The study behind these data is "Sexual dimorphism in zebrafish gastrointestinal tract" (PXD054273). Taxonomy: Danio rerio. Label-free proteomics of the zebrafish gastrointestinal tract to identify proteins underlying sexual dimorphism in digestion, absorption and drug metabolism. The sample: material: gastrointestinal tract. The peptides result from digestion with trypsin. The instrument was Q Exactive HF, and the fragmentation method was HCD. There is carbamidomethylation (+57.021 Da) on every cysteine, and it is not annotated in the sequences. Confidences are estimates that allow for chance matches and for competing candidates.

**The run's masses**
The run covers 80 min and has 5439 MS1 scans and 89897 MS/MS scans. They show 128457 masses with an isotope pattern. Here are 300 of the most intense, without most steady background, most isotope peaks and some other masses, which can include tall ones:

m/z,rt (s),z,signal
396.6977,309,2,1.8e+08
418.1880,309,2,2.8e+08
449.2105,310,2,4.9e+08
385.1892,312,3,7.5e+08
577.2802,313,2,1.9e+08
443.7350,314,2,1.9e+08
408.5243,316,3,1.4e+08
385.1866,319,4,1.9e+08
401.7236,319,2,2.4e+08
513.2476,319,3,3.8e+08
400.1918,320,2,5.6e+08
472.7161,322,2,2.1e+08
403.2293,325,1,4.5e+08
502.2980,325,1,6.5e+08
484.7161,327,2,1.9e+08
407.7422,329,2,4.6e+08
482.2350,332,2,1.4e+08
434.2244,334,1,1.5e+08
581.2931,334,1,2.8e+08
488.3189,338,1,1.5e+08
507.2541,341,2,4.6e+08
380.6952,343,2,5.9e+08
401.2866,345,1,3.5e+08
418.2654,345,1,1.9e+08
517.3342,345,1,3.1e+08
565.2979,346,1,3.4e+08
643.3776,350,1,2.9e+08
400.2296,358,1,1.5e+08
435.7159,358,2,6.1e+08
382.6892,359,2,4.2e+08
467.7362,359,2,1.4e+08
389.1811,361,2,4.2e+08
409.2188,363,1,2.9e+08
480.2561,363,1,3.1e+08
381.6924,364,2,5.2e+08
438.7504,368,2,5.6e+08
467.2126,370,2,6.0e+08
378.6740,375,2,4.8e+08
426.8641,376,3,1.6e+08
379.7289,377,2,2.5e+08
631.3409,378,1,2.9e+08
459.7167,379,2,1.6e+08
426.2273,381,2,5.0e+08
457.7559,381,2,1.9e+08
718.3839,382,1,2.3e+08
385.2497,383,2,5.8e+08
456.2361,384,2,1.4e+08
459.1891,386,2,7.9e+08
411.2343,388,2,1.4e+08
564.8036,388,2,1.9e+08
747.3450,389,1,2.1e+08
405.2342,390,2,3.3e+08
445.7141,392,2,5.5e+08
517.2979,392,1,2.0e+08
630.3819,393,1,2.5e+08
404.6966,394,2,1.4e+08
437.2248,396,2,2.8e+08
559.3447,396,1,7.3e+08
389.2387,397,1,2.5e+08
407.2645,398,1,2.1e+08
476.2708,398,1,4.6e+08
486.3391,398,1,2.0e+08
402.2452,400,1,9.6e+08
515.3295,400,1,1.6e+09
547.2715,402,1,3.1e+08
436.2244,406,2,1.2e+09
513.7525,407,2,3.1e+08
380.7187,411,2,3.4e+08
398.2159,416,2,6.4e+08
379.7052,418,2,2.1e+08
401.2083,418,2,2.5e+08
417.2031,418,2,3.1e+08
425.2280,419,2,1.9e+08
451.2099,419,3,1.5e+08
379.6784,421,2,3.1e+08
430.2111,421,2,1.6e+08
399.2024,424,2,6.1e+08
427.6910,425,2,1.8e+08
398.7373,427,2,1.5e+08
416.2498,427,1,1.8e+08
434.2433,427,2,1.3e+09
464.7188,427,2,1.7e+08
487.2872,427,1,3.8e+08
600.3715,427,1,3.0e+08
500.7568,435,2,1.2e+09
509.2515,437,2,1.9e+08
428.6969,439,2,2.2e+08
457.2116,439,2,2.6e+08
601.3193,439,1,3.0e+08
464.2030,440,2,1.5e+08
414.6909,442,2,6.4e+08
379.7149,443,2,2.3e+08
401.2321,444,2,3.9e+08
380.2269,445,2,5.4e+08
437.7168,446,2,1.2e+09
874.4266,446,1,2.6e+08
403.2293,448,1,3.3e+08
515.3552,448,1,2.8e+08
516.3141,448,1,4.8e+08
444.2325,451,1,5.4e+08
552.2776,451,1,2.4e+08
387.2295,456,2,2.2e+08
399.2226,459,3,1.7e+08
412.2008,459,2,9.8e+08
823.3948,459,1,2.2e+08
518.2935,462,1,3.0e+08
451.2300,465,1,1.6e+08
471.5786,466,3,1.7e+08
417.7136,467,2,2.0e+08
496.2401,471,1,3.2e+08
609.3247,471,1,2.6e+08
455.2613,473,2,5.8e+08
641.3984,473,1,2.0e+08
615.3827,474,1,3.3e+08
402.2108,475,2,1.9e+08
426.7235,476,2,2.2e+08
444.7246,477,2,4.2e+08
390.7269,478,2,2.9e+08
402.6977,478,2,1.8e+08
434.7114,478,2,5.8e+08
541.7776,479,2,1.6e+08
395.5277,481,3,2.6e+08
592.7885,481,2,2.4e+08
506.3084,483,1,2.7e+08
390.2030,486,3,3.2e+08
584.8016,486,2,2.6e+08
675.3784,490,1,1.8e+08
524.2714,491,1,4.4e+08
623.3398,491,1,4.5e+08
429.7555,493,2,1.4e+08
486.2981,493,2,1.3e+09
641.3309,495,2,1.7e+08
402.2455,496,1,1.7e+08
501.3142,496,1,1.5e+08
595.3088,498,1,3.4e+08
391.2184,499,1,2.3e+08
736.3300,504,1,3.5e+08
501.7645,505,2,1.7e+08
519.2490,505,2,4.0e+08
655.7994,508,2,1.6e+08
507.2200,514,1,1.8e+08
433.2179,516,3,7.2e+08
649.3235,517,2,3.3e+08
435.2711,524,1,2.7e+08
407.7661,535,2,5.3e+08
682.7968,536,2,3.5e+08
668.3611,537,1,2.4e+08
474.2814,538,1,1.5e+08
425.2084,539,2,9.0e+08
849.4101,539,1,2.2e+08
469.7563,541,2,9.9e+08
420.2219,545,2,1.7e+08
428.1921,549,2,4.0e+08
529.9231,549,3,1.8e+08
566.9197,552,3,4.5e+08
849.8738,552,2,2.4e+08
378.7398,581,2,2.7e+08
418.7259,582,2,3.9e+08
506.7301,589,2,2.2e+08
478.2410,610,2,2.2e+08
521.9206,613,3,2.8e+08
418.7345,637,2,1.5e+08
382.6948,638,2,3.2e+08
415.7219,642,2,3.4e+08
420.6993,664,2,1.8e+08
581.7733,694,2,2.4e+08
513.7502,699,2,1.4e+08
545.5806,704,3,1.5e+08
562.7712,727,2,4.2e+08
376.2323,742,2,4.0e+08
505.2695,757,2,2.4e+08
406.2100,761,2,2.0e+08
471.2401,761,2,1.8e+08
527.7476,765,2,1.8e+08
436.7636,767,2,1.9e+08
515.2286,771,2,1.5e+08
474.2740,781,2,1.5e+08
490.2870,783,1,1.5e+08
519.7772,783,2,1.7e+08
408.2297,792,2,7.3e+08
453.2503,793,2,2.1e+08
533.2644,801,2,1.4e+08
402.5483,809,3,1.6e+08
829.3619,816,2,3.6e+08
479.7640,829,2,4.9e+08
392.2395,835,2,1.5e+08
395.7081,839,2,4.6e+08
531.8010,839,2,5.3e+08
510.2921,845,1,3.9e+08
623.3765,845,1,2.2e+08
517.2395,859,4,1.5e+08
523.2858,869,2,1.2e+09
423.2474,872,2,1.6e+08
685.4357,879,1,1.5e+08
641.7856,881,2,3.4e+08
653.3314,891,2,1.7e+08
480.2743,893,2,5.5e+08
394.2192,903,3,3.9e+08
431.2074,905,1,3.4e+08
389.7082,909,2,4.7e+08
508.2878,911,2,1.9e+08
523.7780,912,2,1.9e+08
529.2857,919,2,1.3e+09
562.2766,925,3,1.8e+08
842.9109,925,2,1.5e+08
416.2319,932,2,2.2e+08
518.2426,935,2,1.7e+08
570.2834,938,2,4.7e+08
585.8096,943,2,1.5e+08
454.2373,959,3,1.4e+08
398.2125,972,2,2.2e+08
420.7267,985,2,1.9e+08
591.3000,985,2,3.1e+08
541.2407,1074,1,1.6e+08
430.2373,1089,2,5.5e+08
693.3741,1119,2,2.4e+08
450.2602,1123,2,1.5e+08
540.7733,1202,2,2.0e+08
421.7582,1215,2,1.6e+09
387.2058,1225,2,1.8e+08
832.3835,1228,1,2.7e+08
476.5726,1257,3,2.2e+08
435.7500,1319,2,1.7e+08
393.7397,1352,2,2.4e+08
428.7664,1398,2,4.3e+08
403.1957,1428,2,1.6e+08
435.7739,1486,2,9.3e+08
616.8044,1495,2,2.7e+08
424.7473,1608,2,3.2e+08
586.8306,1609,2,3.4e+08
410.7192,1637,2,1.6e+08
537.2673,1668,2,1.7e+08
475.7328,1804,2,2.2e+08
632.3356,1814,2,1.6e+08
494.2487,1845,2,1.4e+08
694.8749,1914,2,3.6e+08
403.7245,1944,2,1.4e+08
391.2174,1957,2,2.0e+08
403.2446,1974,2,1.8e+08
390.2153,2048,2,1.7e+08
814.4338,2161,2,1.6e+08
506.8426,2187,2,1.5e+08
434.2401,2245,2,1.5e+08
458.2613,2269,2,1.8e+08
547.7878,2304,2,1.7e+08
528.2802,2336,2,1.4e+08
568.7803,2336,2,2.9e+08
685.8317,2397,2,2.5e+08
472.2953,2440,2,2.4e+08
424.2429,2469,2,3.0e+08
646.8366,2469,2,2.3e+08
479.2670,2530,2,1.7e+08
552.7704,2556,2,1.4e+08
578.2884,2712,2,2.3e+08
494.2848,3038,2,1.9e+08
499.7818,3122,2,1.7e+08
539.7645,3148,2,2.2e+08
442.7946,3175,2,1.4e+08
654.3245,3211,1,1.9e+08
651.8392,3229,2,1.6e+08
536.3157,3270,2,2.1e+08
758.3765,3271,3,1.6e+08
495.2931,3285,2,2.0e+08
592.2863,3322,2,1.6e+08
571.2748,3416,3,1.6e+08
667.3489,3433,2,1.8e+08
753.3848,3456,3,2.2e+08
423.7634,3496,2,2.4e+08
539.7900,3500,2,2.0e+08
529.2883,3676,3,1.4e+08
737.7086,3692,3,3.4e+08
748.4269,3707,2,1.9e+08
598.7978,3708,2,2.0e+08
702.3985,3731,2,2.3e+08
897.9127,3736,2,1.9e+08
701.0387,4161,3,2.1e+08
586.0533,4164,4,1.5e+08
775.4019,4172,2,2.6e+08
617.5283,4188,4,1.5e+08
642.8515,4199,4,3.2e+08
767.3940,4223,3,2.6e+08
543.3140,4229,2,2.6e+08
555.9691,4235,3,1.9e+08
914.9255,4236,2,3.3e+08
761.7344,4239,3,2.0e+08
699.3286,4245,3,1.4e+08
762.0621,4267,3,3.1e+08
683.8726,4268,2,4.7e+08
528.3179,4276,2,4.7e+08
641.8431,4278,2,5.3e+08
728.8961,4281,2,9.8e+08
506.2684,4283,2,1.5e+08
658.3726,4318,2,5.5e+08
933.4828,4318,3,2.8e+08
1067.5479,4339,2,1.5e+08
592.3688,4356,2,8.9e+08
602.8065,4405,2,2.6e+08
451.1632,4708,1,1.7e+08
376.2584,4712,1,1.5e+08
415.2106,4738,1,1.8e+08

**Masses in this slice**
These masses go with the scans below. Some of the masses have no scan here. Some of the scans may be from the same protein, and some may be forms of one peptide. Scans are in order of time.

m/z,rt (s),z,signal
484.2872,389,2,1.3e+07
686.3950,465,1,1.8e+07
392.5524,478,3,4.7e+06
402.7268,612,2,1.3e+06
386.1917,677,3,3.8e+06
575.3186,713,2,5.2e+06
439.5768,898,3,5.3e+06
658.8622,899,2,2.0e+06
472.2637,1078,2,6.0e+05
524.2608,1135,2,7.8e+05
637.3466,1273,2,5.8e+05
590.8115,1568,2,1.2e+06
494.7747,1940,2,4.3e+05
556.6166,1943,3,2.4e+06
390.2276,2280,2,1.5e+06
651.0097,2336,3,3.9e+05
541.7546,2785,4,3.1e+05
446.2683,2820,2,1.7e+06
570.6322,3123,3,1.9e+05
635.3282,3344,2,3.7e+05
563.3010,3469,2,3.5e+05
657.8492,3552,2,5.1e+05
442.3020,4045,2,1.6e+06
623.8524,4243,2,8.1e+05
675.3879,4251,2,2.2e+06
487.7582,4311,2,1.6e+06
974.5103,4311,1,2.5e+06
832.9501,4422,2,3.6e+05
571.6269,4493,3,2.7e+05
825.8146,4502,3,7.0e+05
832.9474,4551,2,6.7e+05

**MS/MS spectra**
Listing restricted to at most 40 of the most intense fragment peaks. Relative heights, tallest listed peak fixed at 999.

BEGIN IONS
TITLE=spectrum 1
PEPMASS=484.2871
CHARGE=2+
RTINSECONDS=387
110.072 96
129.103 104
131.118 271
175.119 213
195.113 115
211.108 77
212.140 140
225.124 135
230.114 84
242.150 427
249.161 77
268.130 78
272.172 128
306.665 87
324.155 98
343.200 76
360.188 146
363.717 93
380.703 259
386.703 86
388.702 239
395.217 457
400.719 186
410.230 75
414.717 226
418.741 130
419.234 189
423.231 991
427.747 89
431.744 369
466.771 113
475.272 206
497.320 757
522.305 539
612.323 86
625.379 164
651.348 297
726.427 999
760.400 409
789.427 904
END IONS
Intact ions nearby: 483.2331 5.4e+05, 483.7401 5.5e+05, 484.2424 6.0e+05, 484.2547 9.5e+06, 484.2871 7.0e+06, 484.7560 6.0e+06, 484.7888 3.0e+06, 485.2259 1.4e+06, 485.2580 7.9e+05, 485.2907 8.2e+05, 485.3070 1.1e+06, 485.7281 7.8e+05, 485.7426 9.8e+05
Identified fragments: y1 175.119; y2 272.172; y4 497.320; y4++ 249.161; y5 625.379; y6 726.427; y6++ 363.717; y7++ 427.747; b2 242.150; b3 343.200; y7-H2O++ 418.741; y7-NH3++ 419.234; b2-NH3 225.124
Potential peptides:
1. LQTQPKPR, 0.99

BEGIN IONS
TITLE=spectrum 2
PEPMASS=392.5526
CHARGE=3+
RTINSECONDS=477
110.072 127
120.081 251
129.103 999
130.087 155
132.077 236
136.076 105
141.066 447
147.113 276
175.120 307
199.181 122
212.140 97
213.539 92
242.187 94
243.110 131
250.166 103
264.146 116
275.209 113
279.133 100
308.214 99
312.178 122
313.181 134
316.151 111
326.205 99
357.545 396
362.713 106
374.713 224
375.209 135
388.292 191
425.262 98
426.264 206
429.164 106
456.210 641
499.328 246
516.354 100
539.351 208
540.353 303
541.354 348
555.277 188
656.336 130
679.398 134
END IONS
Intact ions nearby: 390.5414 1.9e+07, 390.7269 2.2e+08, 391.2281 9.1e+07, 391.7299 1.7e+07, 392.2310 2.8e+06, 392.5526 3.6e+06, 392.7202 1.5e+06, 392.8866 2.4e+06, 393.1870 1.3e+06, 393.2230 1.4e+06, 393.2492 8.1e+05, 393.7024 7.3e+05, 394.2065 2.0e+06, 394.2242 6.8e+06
Identified fragments: nothing assigned
Potential peptides: unknown

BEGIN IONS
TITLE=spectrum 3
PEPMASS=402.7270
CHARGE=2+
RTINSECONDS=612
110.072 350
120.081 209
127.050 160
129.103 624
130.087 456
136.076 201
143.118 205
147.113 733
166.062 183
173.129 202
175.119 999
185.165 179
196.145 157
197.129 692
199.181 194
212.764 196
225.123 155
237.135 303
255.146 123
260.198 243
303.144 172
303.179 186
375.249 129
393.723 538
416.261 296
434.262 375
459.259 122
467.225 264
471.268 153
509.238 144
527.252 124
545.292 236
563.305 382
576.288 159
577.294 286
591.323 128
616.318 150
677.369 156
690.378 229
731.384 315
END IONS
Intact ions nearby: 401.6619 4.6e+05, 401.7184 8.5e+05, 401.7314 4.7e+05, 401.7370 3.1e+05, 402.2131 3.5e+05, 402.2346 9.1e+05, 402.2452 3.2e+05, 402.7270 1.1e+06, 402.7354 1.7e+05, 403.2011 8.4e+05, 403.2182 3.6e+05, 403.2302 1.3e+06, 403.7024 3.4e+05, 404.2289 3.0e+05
Identified fragments: y1 147.113; y2 260.198; y4 434.262; y5 563.305; y1-H2O 129.103; y1-NH3 130.087; y5-H2O 545.292; b2-NH3 225.123; b5-H2O 527.252; p-H2O++ 393.723
Potential peptides:
1. QLESSLK, 0.95

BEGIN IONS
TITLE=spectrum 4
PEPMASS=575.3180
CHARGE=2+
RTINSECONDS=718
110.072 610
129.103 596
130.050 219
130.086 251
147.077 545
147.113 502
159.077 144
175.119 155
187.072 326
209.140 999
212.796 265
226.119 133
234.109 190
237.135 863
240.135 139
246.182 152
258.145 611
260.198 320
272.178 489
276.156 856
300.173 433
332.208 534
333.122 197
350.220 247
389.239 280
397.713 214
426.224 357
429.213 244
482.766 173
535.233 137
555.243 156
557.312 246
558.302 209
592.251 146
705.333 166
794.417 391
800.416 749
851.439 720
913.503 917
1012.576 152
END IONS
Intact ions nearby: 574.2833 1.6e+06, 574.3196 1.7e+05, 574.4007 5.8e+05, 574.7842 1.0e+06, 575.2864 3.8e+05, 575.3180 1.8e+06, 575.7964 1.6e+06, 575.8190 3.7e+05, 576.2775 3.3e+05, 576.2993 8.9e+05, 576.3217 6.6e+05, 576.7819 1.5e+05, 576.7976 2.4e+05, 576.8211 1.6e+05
Identified fragments: y1 147.113; y2 246.182; y7 800.416; y8 913.503; y9 1012.576; b2 237.135; b3 350.220; y1-H2O 129.103; y1-NH3 130.086; b3-H2O 332.208; a2 209.140; int(PAEQE) 555.243; immonium H 110.072
Potential peptides:
1. HVLPAEQEVK, 0.99

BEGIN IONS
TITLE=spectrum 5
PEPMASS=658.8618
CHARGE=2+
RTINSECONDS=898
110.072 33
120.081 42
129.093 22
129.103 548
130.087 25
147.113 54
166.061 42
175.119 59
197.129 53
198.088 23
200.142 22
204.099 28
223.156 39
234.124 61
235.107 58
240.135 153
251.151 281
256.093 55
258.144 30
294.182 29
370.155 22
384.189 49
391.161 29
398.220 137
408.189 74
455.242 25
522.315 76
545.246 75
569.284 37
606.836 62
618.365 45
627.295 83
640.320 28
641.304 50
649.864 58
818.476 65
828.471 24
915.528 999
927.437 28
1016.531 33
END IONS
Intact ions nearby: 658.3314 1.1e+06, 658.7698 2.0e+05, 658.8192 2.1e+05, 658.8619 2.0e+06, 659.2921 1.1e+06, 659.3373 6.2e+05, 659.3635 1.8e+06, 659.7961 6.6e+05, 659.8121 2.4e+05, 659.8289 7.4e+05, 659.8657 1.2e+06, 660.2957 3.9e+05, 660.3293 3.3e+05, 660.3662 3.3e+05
Identified fragments: y1 175.119; y6 618.365; y8 818.476; y9 915.528; y10++ 522.315; b3-H2O 256.093; b4-H2O 384.189; p-H2O++ 649.864
Potential peptides:
1. GSEKPSLTSAAIR, 0.90

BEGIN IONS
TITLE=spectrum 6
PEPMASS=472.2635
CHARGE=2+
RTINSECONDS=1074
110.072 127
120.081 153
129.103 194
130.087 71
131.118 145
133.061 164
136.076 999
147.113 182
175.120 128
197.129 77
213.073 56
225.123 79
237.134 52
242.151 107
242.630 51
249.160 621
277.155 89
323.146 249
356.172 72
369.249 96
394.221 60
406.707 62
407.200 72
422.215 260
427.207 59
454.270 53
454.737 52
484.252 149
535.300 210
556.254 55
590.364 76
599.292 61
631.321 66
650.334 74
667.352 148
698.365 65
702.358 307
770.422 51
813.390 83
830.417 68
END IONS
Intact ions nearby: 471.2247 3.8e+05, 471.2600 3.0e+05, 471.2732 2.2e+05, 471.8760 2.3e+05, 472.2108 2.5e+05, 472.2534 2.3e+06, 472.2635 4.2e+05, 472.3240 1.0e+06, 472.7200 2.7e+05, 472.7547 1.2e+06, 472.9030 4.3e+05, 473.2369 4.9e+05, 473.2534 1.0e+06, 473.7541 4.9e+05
Identified fragments: y1 175.120; y5 590.364; b2 225.123; a2 197.129
Potential peptides:
1. (-17.03)-QLESSLKR, 0.50

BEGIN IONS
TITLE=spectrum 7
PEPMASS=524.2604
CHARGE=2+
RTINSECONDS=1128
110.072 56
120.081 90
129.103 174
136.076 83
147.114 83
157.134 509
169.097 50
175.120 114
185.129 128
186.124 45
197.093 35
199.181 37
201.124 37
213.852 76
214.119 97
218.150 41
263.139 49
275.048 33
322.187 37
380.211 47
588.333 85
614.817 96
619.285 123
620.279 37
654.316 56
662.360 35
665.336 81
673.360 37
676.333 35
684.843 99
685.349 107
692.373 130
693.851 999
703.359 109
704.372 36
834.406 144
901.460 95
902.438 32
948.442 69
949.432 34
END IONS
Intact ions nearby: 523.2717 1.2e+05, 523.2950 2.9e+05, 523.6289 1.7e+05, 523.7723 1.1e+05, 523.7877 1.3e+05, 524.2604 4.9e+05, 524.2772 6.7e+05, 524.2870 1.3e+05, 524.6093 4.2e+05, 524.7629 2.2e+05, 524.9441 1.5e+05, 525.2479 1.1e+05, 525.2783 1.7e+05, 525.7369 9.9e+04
Identified fragments: y1 147.114; y2 218.150; y5 588.333; y6 703.359; y7 834.406; y8 948.442; b2 214.119; y1-H2O 129.103; y2-NH3 201.124; y6-H2O 685.349; b2-NH3 197.093; a2 186.124
Potential peptides:
1. VNMDLEQAK, 0.99

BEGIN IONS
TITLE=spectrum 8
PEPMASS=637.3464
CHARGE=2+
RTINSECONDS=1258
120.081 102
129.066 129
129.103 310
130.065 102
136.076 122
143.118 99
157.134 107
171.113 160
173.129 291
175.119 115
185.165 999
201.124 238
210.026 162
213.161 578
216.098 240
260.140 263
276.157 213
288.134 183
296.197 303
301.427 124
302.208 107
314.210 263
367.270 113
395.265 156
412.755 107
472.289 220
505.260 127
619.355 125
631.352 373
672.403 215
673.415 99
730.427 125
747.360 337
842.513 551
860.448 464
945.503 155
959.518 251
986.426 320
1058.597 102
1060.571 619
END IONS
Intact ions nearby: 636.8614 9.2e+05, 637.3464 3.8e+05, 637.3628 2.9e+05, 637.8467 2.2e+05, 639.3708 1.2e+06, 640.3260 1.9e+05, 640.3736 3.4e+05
Identified fragments: y1 175.119; y7 631.352; y8 730.427; y10 945.503; y11 1058.597; b2 216.098
Potential peptides:
1. TNLNTVGVSAAAR, 0.90

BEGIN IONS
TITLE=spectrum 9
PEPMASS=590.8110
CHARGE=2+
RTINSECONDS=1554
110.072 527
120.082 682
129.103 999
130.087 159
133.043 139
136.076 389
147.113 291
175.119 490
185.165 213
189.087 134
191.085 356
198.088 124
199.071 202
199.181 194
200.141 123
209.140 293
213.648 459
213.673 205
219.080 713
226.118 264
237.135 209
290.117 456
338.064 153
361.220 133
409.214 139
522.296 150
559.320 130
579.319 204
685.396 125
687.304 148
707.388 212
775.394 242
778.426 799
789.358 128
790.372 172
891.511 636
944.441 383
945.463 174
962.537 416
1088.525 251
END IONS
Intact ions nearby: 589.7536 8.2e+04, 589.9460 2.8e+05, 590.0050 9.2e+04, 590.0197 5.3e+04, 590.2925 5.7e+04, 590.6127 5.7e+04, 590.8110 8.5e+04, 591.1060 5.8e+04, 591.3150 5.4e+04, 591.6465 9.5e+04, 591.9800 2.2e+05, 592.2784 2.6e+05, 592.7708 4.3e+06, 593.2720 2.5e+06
Identified fragments: y1 175.119; y3 409.214; y4 522.296; y5 579.319; y6 707.388; y7 778.426; y8 891.511; y9 962.537; b2 219.080; b3 290.117; b3-CH4SO 226.118; a2 191.085; immonium Y 136.076
Potential peptides:
1. M(+15.99)AAIAQGIYAR, 0.99

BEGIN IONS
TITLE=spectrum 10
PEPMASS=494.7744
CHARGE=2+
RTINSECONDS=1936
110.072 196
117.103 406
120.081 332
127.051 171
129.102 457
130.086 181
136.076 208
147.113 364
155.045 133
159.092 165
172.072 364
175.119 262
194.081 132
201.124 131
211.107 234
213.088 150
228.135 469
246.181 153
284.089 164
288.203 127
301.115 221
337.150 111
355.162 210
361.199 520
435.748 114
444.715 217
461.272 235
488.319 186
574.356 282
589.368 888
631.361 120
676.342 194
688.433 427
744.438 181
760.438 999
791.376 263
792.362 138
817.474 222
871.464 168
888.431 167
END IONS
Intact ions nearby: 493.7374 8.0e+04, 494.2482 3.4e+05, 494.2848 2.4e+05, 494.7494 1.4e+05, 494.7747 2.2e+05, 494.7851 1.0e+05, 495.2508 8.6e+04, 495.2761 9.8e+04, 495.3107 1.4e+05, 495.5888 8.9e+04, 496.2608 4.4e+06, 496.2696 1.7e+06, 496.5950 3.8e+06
Identified fragments: y1 175.119; y2 288.203; y4 488.319; y5 589.368; y6 688.433; y7 817.474; b2 172.072; b3 301.115; b2-NH3 155.045; b3-NH3 284.089
Potential peptides:
1. GNEVTSILR, 0.99

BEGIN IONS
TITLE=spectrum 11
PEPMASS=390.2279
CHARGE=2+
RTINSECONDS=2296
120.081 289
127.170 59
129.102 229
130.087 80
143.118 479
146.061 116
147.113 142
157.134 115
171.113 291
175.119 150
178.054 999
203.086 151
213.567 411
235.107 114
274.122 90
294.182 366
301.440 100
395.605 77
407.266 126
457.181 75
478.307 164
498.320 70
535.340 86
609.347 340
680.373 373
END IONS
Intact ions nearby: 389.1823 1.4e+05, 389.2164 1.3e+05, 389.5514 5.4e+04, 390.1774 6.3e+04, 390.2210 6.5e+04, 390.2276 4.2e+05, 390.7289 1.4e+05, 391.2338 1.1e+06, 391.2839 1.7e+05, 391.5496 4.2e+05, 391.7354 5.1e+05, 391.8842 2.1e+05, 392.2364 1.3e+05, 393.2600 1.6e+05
Identified fragments: y1 147.113; y2 294.182; y3 407.266; y4 478.307; y5 609.347; b2 171.113; y1-H2O 129.102; y1-NH3 130.087; a2 143.118; int(AM) 203.086; int(AMA) 274.122; immonium F 120.081
Potential peptides:
1. VAMAIFK, 0.99

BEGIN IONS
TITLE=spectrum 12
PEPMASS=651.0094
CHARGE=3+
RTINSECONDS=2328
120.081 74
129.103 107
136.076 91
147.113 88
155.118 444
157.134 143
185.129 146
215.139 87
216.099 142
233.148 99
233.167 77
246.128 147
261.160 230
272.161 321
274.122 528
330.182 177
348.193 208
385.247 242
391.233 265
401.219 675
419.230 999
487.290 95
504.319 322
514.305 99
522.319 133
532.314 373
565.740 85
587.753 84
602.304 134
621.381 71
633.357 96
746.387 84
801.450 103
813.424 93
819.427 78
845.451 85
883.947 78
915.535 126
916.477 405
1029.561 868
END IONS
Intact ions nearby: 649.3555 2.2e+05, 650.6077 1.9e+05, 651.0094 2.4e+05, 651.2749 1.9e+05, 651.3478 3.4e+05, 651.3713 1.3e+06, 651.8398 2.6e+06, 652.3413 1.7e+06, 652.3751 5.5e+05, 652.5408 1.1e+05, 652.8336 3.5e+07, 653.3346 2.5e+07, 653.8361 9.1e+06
Identified fragments: y9 915.535; y10++ 522.319; y16++ 819.427; y17++ 883.947; b2 185.129; y8-NH3 801.450; y8-NH3++ 401.219; a2 157.134; immonium Y 136.076
Potential peptides:
1. ALESAYGSEKPSLTSAAIR, 0.60

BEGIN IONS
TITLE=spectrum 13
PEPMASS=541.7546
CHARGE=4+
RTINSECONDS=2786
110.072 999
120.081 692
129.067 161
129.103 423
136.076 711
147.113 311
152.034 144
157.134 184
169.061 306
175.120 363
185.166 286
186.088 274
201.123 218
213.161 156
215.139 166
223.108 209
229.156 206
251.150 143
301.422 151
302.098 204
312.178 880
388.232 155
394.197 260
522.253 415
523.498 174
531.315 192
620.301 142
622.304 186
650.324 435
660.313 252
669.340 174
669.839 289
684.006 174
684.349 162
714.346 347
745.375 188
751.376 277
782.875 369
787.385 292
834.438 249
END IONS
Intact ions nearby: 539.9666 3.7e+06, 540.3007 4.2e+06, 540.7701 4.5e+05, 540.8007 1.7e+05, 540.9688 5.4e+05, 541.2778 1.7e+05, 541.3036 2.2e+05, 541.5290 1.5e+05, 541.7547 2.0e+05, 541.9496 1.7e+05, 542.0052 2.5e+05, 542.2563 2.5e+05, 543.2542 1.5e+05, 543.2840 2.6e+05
Identified fragments: y1 175.120; y3 388.232; y5 650.324; y6 787.385; y6++ 394.197; y12++ 714.346; y13++ 782.875; y13+++ 522.253; y17+++ 660.313; b2 186.088; b2-NH3 169.061; int(IH) 251.150; int(DDA) 302.098; immonium H 110.072; immonium F 120.081
Potential peptides:
1. GQDDAIHGGHFEIHFDNVR, 0.90

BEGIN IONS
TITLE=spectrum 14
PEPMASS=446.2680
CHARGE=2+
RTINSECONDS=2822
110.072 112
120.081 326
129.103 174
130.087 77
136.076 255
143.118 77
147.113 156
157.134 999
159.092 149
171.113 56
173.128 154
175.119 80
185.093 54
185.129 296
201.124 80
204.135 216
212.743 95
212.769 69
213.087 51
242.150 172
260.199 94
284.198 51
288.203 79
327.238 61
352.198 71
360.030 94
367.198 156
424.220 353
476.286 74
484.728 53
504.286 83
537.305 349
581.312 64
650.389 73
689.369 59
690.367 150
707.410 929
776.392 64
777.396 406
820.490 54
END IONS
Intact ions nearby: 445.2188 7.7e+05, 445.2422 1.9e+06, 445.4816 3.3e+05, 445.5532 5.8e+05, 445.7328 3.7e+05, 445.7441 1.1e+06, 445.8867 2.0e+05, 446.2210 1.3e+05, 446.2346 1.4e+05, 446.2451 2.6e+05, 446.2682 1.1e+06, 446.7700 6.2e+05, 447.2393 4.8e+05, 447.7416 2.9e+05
Identified fragments: y1 147.113; y2 204.135; y3 367.198; y4 424.220; y5 537.305; y6 650.389; y7 707.410; y8 820.490; b2 185.129; b3 242.150; y1-H2O 129.103; y1-NH3 130.087; a2 157.134; int(LG-CO) 143.118; int(LG) 171.113; int(LGL) 284.198; immonium Y 136.076
Potential peptides:
1. ALGLLGYGK, 0.99

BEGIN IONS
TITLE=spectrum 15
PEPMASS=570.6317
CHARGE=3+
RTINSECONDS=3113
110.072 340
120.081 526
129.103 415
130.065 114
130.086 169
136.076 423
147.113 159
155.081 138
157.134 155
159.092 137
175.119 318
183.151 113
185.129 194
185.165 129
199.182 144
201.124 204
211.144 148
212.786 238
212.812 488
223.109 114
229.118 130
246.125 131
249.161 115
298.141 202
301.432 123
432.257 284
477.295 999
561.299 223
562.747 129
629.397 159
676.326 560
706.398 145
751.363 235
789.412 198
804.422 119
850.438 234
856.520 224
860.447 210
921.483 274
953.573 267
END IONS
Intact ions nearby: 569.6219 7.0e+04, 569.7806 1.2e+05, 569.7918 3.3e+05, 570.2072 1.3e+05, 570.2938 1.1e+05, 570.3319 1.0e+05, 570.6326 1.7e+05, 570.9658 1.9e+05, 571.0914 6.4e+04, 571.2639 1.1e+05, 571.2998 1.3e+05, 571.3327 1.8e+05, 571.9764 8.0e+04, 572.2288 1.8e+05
Identified fragments: y1 175.119; y4 432.257; y5 561.299; y6 676.326; y7 789.412; y8 860.447; b8 751.363; b9 850.438; b10 921.483; immonium H 110.072
Potential peptides:
1. ASAALHEAVALDEAVSR, 0.90

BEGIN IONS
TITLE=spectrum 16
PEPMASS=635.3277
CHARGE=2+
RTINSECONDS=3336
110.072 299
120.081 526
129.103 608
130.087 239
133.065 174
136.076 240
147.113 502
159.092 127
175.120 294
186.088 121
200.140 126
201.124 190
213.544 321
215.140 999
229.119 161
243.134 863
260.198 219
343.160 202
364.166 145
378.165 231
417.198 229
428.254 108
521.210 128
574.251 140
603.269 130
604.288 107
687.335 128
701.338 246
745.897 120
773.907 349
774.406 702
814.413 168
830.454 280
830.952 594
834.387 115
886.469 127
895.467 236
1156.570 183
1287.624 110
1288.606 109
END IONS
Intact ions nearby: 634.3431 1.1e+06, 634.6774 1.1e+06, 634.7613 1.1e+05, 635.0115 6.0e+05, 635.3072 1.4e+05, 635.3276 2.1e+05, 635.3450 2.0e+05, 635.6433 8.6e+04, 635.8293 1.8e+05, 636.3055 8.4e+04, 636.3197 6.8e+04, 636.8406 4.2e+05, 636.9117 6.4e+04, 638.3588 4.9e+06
Identified fragments: y4 417.198; y6 701.338; y7 814.413; y10 1156.570; b2 229.119; b3 343.160; a2 201.124; immonium H 110.072; immonium F 120.081
Potential peptides:
1. IDNLIFHPTEA, 0.90

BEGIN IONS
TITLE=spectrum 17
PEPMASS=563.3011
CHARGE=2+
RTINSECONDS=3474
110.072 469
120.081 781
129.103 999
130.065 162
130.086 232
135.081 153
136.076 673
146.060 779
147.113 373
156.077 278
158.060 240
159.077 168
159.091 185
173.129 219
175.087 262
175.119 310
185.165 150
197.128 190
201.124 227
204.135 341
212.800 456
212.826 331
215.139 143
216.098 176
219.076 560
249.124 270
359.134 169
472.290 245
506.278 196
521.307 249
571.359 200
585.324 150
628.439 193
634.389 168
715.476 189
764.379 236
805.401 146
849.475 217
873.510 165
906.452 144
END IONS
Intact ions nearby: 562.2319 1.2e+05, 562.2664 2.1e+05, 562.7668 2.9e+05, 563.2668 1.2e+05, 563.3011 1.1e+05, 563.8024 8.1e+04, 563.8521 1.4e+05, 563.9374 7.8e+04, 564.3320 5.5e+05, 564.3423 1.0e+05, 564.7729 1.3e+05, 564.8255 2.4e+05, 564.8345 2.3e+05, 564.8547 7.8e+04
Identified fragments: y1 147.113; y2 204.135; y5 521.307; y6 634.389; y8 849.475; y1-H2O 129.103; y1-NH3 130.086; a2 249.124; immonium F 120.081
Potential peptides:
1. EFSQLGFIGK, 0.99

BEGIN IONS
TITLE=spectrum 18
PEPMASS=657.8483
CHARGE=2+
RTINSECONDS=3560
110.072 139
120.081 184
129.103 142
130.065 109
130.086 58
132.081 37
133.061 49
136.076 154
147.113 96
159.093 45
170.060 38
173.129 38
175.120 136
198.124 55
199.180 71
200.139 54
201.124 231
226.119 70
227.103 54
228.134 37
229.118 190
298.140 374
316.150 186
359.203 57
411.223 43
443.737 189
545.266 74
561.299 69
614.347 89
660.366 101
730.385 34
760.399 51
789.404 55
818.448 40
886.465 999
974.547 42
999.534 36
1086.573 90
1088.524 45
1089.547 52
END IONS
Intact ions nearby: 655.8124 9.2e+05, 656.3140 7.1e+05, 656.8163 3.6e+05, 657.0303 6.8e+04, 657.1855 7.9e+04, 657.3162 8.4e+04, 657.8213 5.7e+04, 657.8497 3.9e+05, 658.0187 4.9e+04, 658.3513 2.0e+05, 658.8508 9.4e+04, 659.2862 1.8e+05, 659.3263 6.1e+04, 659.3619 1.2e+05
Identified fragments: y1 175.120; y5 561.299; y6 660.366; y7 789.404; y8 886.465; y8++ 443.737; y9 999.534; y10 1086.573; b2 229.118; b3 316.150; b3-H2O 298.140; b4-H2O 411.223; a2 201.124; int(PE) 227.103
Potential peptides:
1. DLSLPEVSVAER, 0.99

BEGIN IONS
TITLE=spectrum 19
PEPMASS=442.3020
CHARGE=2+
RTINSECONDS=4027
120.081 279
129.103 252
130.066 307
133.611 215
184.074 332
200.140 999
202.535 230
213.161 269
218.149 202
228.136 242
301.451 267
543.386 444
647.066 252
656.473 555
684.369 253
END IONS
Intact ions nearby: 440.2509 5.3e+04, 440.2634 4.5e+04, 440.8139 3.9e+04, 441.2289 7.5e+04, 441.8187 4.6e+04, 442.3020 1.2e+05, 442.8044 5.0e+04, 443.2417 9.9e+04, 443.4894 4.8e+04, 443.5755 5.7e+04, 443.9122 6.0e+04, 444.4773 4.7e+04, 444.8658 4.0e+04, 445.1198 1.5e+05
Identified fragments: y2 218.149; y5 543.386; y6 656.473; b2 228.136; y1-H2O 129.103; a2 200.140; int(LV) 213.161
Potential peptides:
1. NLLVLLAK, 0.90

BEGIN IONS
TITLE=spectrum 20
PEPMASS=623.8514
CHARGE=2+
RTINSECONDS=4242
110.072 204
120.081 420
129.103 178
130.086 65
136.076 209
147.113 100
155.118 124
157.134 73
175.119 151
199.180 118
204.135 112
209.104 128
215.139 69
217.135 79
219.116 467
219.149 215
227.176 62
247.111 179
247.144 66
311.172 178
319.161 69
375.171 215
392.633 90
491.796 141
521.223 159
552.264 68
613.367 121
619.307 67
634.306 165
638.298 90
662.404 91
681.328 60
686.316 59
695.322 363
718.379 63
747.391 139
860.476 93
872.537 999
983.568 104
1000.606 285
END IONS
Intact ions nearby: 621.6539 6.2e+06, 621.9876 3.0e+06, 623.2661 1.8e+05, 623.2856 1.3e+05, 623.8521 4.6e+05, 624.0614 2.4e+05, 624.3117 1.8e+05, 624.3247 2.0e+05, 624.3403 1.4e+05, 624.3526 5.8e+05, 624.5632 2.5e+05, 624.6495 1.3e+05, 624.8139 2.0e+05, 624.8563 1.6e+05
Identified fragments: y1 175.119; y5 662.404; y7 872.537; y8 1000.606; b2 247.111; b3 375.171; y8-NH3 983.568; b3-CH4SO 311.172; a2 219.116; int(LI-CO) 199.180; int(LI) 227.176; immonium F 120.081
Potential peptides:
1. M(+15.99)VQPINLIFR, 0.55

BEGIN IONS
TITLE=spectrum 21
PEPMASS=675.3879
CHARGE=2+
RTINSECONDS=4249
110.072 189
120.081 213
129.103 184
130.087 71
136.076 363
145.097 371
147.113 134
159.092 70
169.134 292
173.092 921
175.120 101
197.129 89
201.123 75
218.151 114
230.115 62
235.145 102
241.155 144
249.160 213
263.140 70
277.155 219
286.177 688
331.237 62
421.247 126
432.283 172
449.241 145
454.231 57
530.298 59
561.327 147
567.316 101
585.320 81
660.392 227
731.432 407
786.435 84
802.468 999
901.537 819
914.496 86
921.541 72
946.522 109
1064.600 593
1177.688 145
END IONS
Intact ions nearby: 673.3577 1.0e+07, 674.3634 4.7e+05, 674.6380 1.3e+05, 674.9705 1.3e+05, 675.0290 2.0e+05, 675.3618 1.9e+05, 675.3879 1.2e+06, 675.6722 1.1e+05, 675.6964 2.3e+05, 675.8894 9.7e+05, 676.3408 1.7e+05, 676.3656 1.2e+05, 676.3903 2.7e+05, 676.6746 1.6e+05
Identified fragments: y1 147.113; y2 218.151; y3 331.237; y4 432.283; y5 561.327; y6 660.392; y7 731.432; y8 802.468; y9 901.537; y10 1064.600; y11 1177.688; b2 173.092; b3 286.177; b4 449.241; y1-H2O 129.103; y1-NH3 130.087; y2-NH3 201.123; b5-H2O 530.298; a2 145.097; a4 421.247; int(YV-CO) 235.145; int(LY-CO) 249.160; int(YV) 263.140; int(LY) 277.155; immonium Y 136.076
Potential peptides:
1. TALYVAAVETLAK, 0.99

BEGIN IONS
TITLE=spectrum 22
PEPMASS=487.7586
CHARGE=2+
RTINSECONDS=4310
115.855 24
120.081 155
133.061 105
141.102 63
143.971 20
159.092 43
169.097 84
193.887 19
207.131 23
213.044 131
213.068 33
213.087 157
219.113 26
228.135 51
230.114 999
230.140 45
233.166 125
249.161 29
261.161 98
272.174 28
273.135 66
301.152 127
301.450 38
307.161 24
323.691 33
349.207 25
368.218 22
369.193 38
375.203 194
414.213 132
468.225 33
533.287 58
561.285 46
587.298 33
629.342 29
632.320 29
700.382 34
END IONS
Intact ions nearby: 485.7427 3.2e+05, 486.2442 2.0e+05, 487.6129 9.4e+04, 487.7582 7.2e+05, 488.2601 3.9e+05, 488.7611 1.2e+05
Identified fragments: y1 133.061; y2 230.114; y3 301.152; b2 261.161; b3 375.203; b4 561.285; y2-NH3 213.087; a2 233.166; a4 533.287; int(AP-CO) 141.102; int(AP) 169.097; int(LN) 228.135; int(LNW) 414.213; immonium F 120.081; immonium W 159.092
Potential peptides:
1. FLNWIAPN, 0.99

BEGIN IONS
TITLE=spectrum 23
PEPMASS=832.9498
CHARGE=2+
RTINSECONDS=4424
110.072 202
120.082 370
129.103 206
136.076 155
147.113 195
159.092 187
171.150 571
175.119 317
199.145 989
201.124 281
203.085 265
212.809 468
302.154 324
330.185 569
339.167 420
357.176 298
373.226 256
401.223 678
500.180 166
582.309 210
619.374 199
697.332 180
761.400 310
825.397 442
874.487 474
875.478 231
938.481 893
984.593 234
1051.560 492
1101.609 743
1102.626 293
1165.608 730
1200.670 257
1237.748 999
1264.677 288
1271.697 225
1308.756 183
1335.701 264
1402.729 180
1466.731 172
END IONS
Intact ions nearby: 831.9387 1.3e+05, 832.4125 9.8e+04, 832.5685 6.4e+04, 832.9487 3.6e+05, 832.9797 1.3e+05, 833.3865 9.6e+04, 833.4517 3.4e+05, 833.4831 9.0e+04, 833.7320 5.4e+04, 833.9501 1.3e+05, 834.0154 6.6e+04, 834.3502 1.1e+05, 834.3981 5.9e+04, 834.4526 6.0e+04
Identified fragments: y1 175.119; y4 582.309; y5 697.332; y6 825.397; y7 938.481; y8 1051.560; y9 1165.608; y10 1264.677; y11 1335.701; b2 199.145; b3 330.185; b4 401.223; y6-CH4SO 761.400; y9-CH4SO 1101.609; y10-CH4SO 1200.670; a2 171.150; a4 373.226; int(MA) 203.085; int(VMA) 302.154; int(IQD) 357.176; immonium F 120.082
Potential peptides:
1. VVMAVNIIQDM(+15.99)LFR, 0.99

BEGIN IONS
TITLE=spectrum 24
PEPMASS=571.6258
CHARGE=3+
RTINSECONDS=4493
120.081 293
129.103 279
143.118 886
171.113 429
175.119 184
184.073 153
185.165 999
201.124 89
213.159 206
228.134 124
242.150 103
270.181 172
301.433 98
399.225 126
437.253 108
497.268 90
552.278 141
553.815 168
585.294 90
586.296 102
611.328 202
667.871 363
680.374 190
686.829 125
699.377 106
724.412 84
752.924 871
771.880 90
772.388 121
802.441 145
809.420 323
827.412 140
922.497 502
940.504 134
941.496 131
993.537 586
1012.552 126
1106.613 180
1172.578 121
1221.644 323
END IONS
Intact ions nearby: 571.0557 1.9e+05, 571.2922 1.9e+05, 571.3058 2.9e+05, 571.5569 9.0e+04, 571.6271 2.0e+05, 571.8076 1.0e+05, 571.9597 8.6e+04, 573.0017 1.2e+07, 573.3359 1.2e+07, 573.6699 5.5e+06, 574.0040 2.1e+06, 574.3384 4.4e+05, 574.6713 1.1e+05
Identified fragments: y1 175.119; y4 585.294; y6 827.412; y7 940.504; b2 171.113; b3 228.134; y7-H2O 922.497; y8-H2O 993.537; y8-H2O++ 497.268; a2 143.118; int(GLA) 242.150; int(VGL) 270.181; y4 iso1 586.296
Potential peptides:
1. AVGLAECALELLCHR picked at isotope +1, 0.99

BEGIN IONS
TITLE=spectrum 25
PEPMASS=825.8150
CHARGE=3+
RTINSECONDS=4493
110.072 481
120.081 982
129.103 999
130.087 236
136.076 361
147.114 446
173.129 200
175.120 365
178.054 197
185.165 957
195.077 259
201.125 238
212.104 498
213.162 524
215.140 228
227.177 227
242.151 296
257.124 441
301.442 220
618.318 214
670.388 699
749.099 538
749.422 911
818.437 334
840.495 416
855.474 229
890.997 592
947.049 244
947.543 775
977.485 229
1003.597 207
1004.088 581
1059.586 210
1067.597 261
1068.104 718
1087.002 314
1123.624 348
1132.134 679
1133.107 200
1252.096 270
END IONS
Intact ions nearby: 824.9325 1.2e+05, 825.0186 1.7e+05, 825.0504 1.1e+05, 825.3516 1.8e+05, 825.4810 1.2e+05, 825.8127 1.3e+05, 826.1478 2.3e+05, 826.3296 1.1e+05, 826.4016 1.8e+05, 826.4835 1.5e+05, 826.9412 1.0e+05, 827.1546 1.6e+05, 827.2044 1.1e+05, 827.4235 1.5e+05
Identified fragments: y1 147.114; y14++ 855.474; y15++ 890.997; y16++ 947.543; y17++ 1004.088; y18++ 1068.104; y19++ 1132.134; b2 213.162; y1-H2O 129.103; y1-NH3 130.087; y18-NH3++ 1059.586; y19-NH3++ 1123.624; a2 185.165; int(SL-CO) 173.129; int(SL) 201.125; int(LL) 227.177; int(IQ) 242.151; int(QQ) 257.124; immonium H 110.072; immonium F 120.081
Potential peptides:
1. VIQQLLALRPDQQLHIFN(+0.98)SLK, 0.35
2. VIQQLLALRPDQQ(+0.98)LHIFNSLK, 0.25
3. VIQQLLALRPDQ(+0.98)QLHIFNSLK, 0.25

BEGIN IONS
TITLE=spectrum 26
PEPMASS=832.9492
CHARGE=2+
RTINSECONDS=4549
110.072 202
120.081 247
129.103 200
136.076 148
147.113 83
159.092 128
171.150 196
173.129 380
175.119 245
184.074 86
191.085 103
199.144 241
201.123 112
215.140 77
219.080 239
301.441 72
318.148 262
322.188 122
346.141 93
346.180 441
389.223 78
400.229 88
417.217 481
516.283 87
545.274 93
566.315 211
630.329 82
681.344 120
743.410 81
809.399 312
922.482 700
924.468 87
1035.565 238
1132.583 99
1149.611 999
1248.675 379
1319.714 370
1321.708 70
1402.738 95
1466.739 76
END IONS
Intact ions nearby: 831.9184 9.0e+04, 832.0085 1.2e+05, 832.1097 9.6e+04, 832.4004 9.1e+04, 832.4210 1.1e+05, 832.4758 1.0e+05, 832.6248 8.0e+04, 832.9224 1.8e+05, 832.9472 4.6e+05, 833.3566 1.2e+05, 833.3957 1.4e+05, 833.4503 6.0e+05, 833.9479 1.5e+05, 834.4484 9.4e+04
Identified fragments: y1 175.119; y2 322.188; y4 566.315; y5 681.344; y6 809.399; y7 922.482; y8 1035.565; y9 1149.611; y10 1248.675; y11 1319.714; y12 1466.739; b2 199.144; b3 346.180; b4 417.217; b5 516.283; b6 630.329; b7 743.410; y9-NH3 1132.583; a2 171.150; a4 389.223; int(M(+15.99)A-CO) 191.085; int(M(+15.99)A) 219.080; int(VM(+15.99)A) 318.148; immonium F 120.081
Potential peptides:
1. VVM(+15.99)AVNIIQDMLFR, 0.99

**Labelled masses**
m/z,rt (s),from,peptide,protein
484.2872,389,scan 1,LQTQPKPR,slc25a20
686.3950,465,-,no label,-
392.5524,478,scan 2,no label,-
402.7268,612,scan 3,QLESSLK,akr7a3
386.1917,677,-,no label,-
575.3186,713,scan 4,HVLPAEQEVK,acad11
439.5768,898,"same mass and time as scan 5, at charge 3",GSEKPSLTSAAIR,akr7a3
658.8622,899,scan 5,GSEKPSLTSAAIR,akr7a3
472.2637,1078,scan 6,(-17.03)-QLESSLKR (uncertain),"akr7a3, if the peptide is right"
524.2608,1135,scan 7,VNMDLEQAK,psmb13a
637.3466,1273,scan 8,TNLNTVGVSAAAR,alp3
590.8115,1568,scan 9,M(+15.99)AAIAQGIYAR,acad11
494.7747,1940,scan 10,GNEVTSILR,alp3
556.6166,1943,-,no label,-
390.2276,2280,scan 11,VAMAIFK,acad11
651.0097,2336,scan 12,ALESAYGSEKPSLTSAAIR (uncertain),"akr7a3, if the peptide is right"
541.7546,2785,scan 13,GQDDAIHGGHFEIHFDNVR,acad11
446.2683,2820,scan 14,ALGLLGYGK,acad11
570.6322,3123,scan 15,ASAALHEAVALDEAVSR,alp3
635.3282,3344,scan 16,IDNLIFHPTEA,acad11
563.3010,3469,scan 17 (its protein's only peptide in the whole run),EFSQLGFIGK,"Alpha-1,3-mannosyl-glycoprotein 4-beta-N-acetylglucosaminyltransferase B-like precursor (A0JMN5) (rests on one peptide)"
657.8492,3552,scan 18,DLSLPEVSVAER,acad11
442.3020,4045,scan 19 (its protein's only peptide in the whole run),NLLVLLAK,atg7 (rests on one peptide)
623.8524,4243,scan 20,M(+15.99)VQPINLIFR (uncertain),"snrpe, if the peptide is right"
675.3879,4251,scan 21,TALYVAAVETLAK,acad11
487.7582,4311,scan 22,FLNWIAPN,slc25a20
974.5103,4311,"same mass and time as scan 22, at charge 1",FLNWIAPN,slc25a20
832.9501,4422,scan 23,VVMAVNIIQDM(+15.99)LFR,psmb13a
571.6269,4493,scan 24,AVGLAECALELLCHR picked at isotope +1,acad11
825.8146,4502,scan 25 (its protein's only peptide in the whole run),VIQQLLALRPDQQLHIFN(+0.98)SLK (uncertain),cds2 (rests on one peptide)
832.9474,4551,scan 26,VVM(+15.99)AVNIIQDMLFR,psmb13a

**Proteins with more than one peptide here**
- Scans 1 and 22: 2 peptides of Mitochondrial carnitine/acylcarnitine carrier protein (slc25a20, Q6P5K6). These scans cover residues 37-44 and 292-299 of its 300 residues.
- Scans 3 and 5: 2 peptides of Aflatoxin B1 aldehyde reductase member 3 (akr7a3, Q6DHD5). These scans cover residues 86-92 and 249-261 of its 323 residues. Scans 6 and 12 may belong here too.
- Scans 4, 9, 11, 13, 14, 16, 18, 21 and 24: 9 peptides of Acyl-CoA dehydrogenase family member 11 (acad11, Q7ZVN9). These scans cover residues 121-145, 153-161, 215-225, 300-317, 380-389, 578-596 and 628-642 of its 769 residues.
- Scans 7, 23 and 26: 2 peptides of Proteasome subunit beta (psmb13a, Q1LWY1). These scans cover residues 120-133 and 188-196 of its 281 residues.
- Scans 8, 10 and 15: 3 peptides of Alkaline phosphatase, tissue-nonspecific isozyme isoform X1 (alp3, A0AC58H9U2). These scans cover residues 184-196, 205-213 and 404-420 of its 597 residues.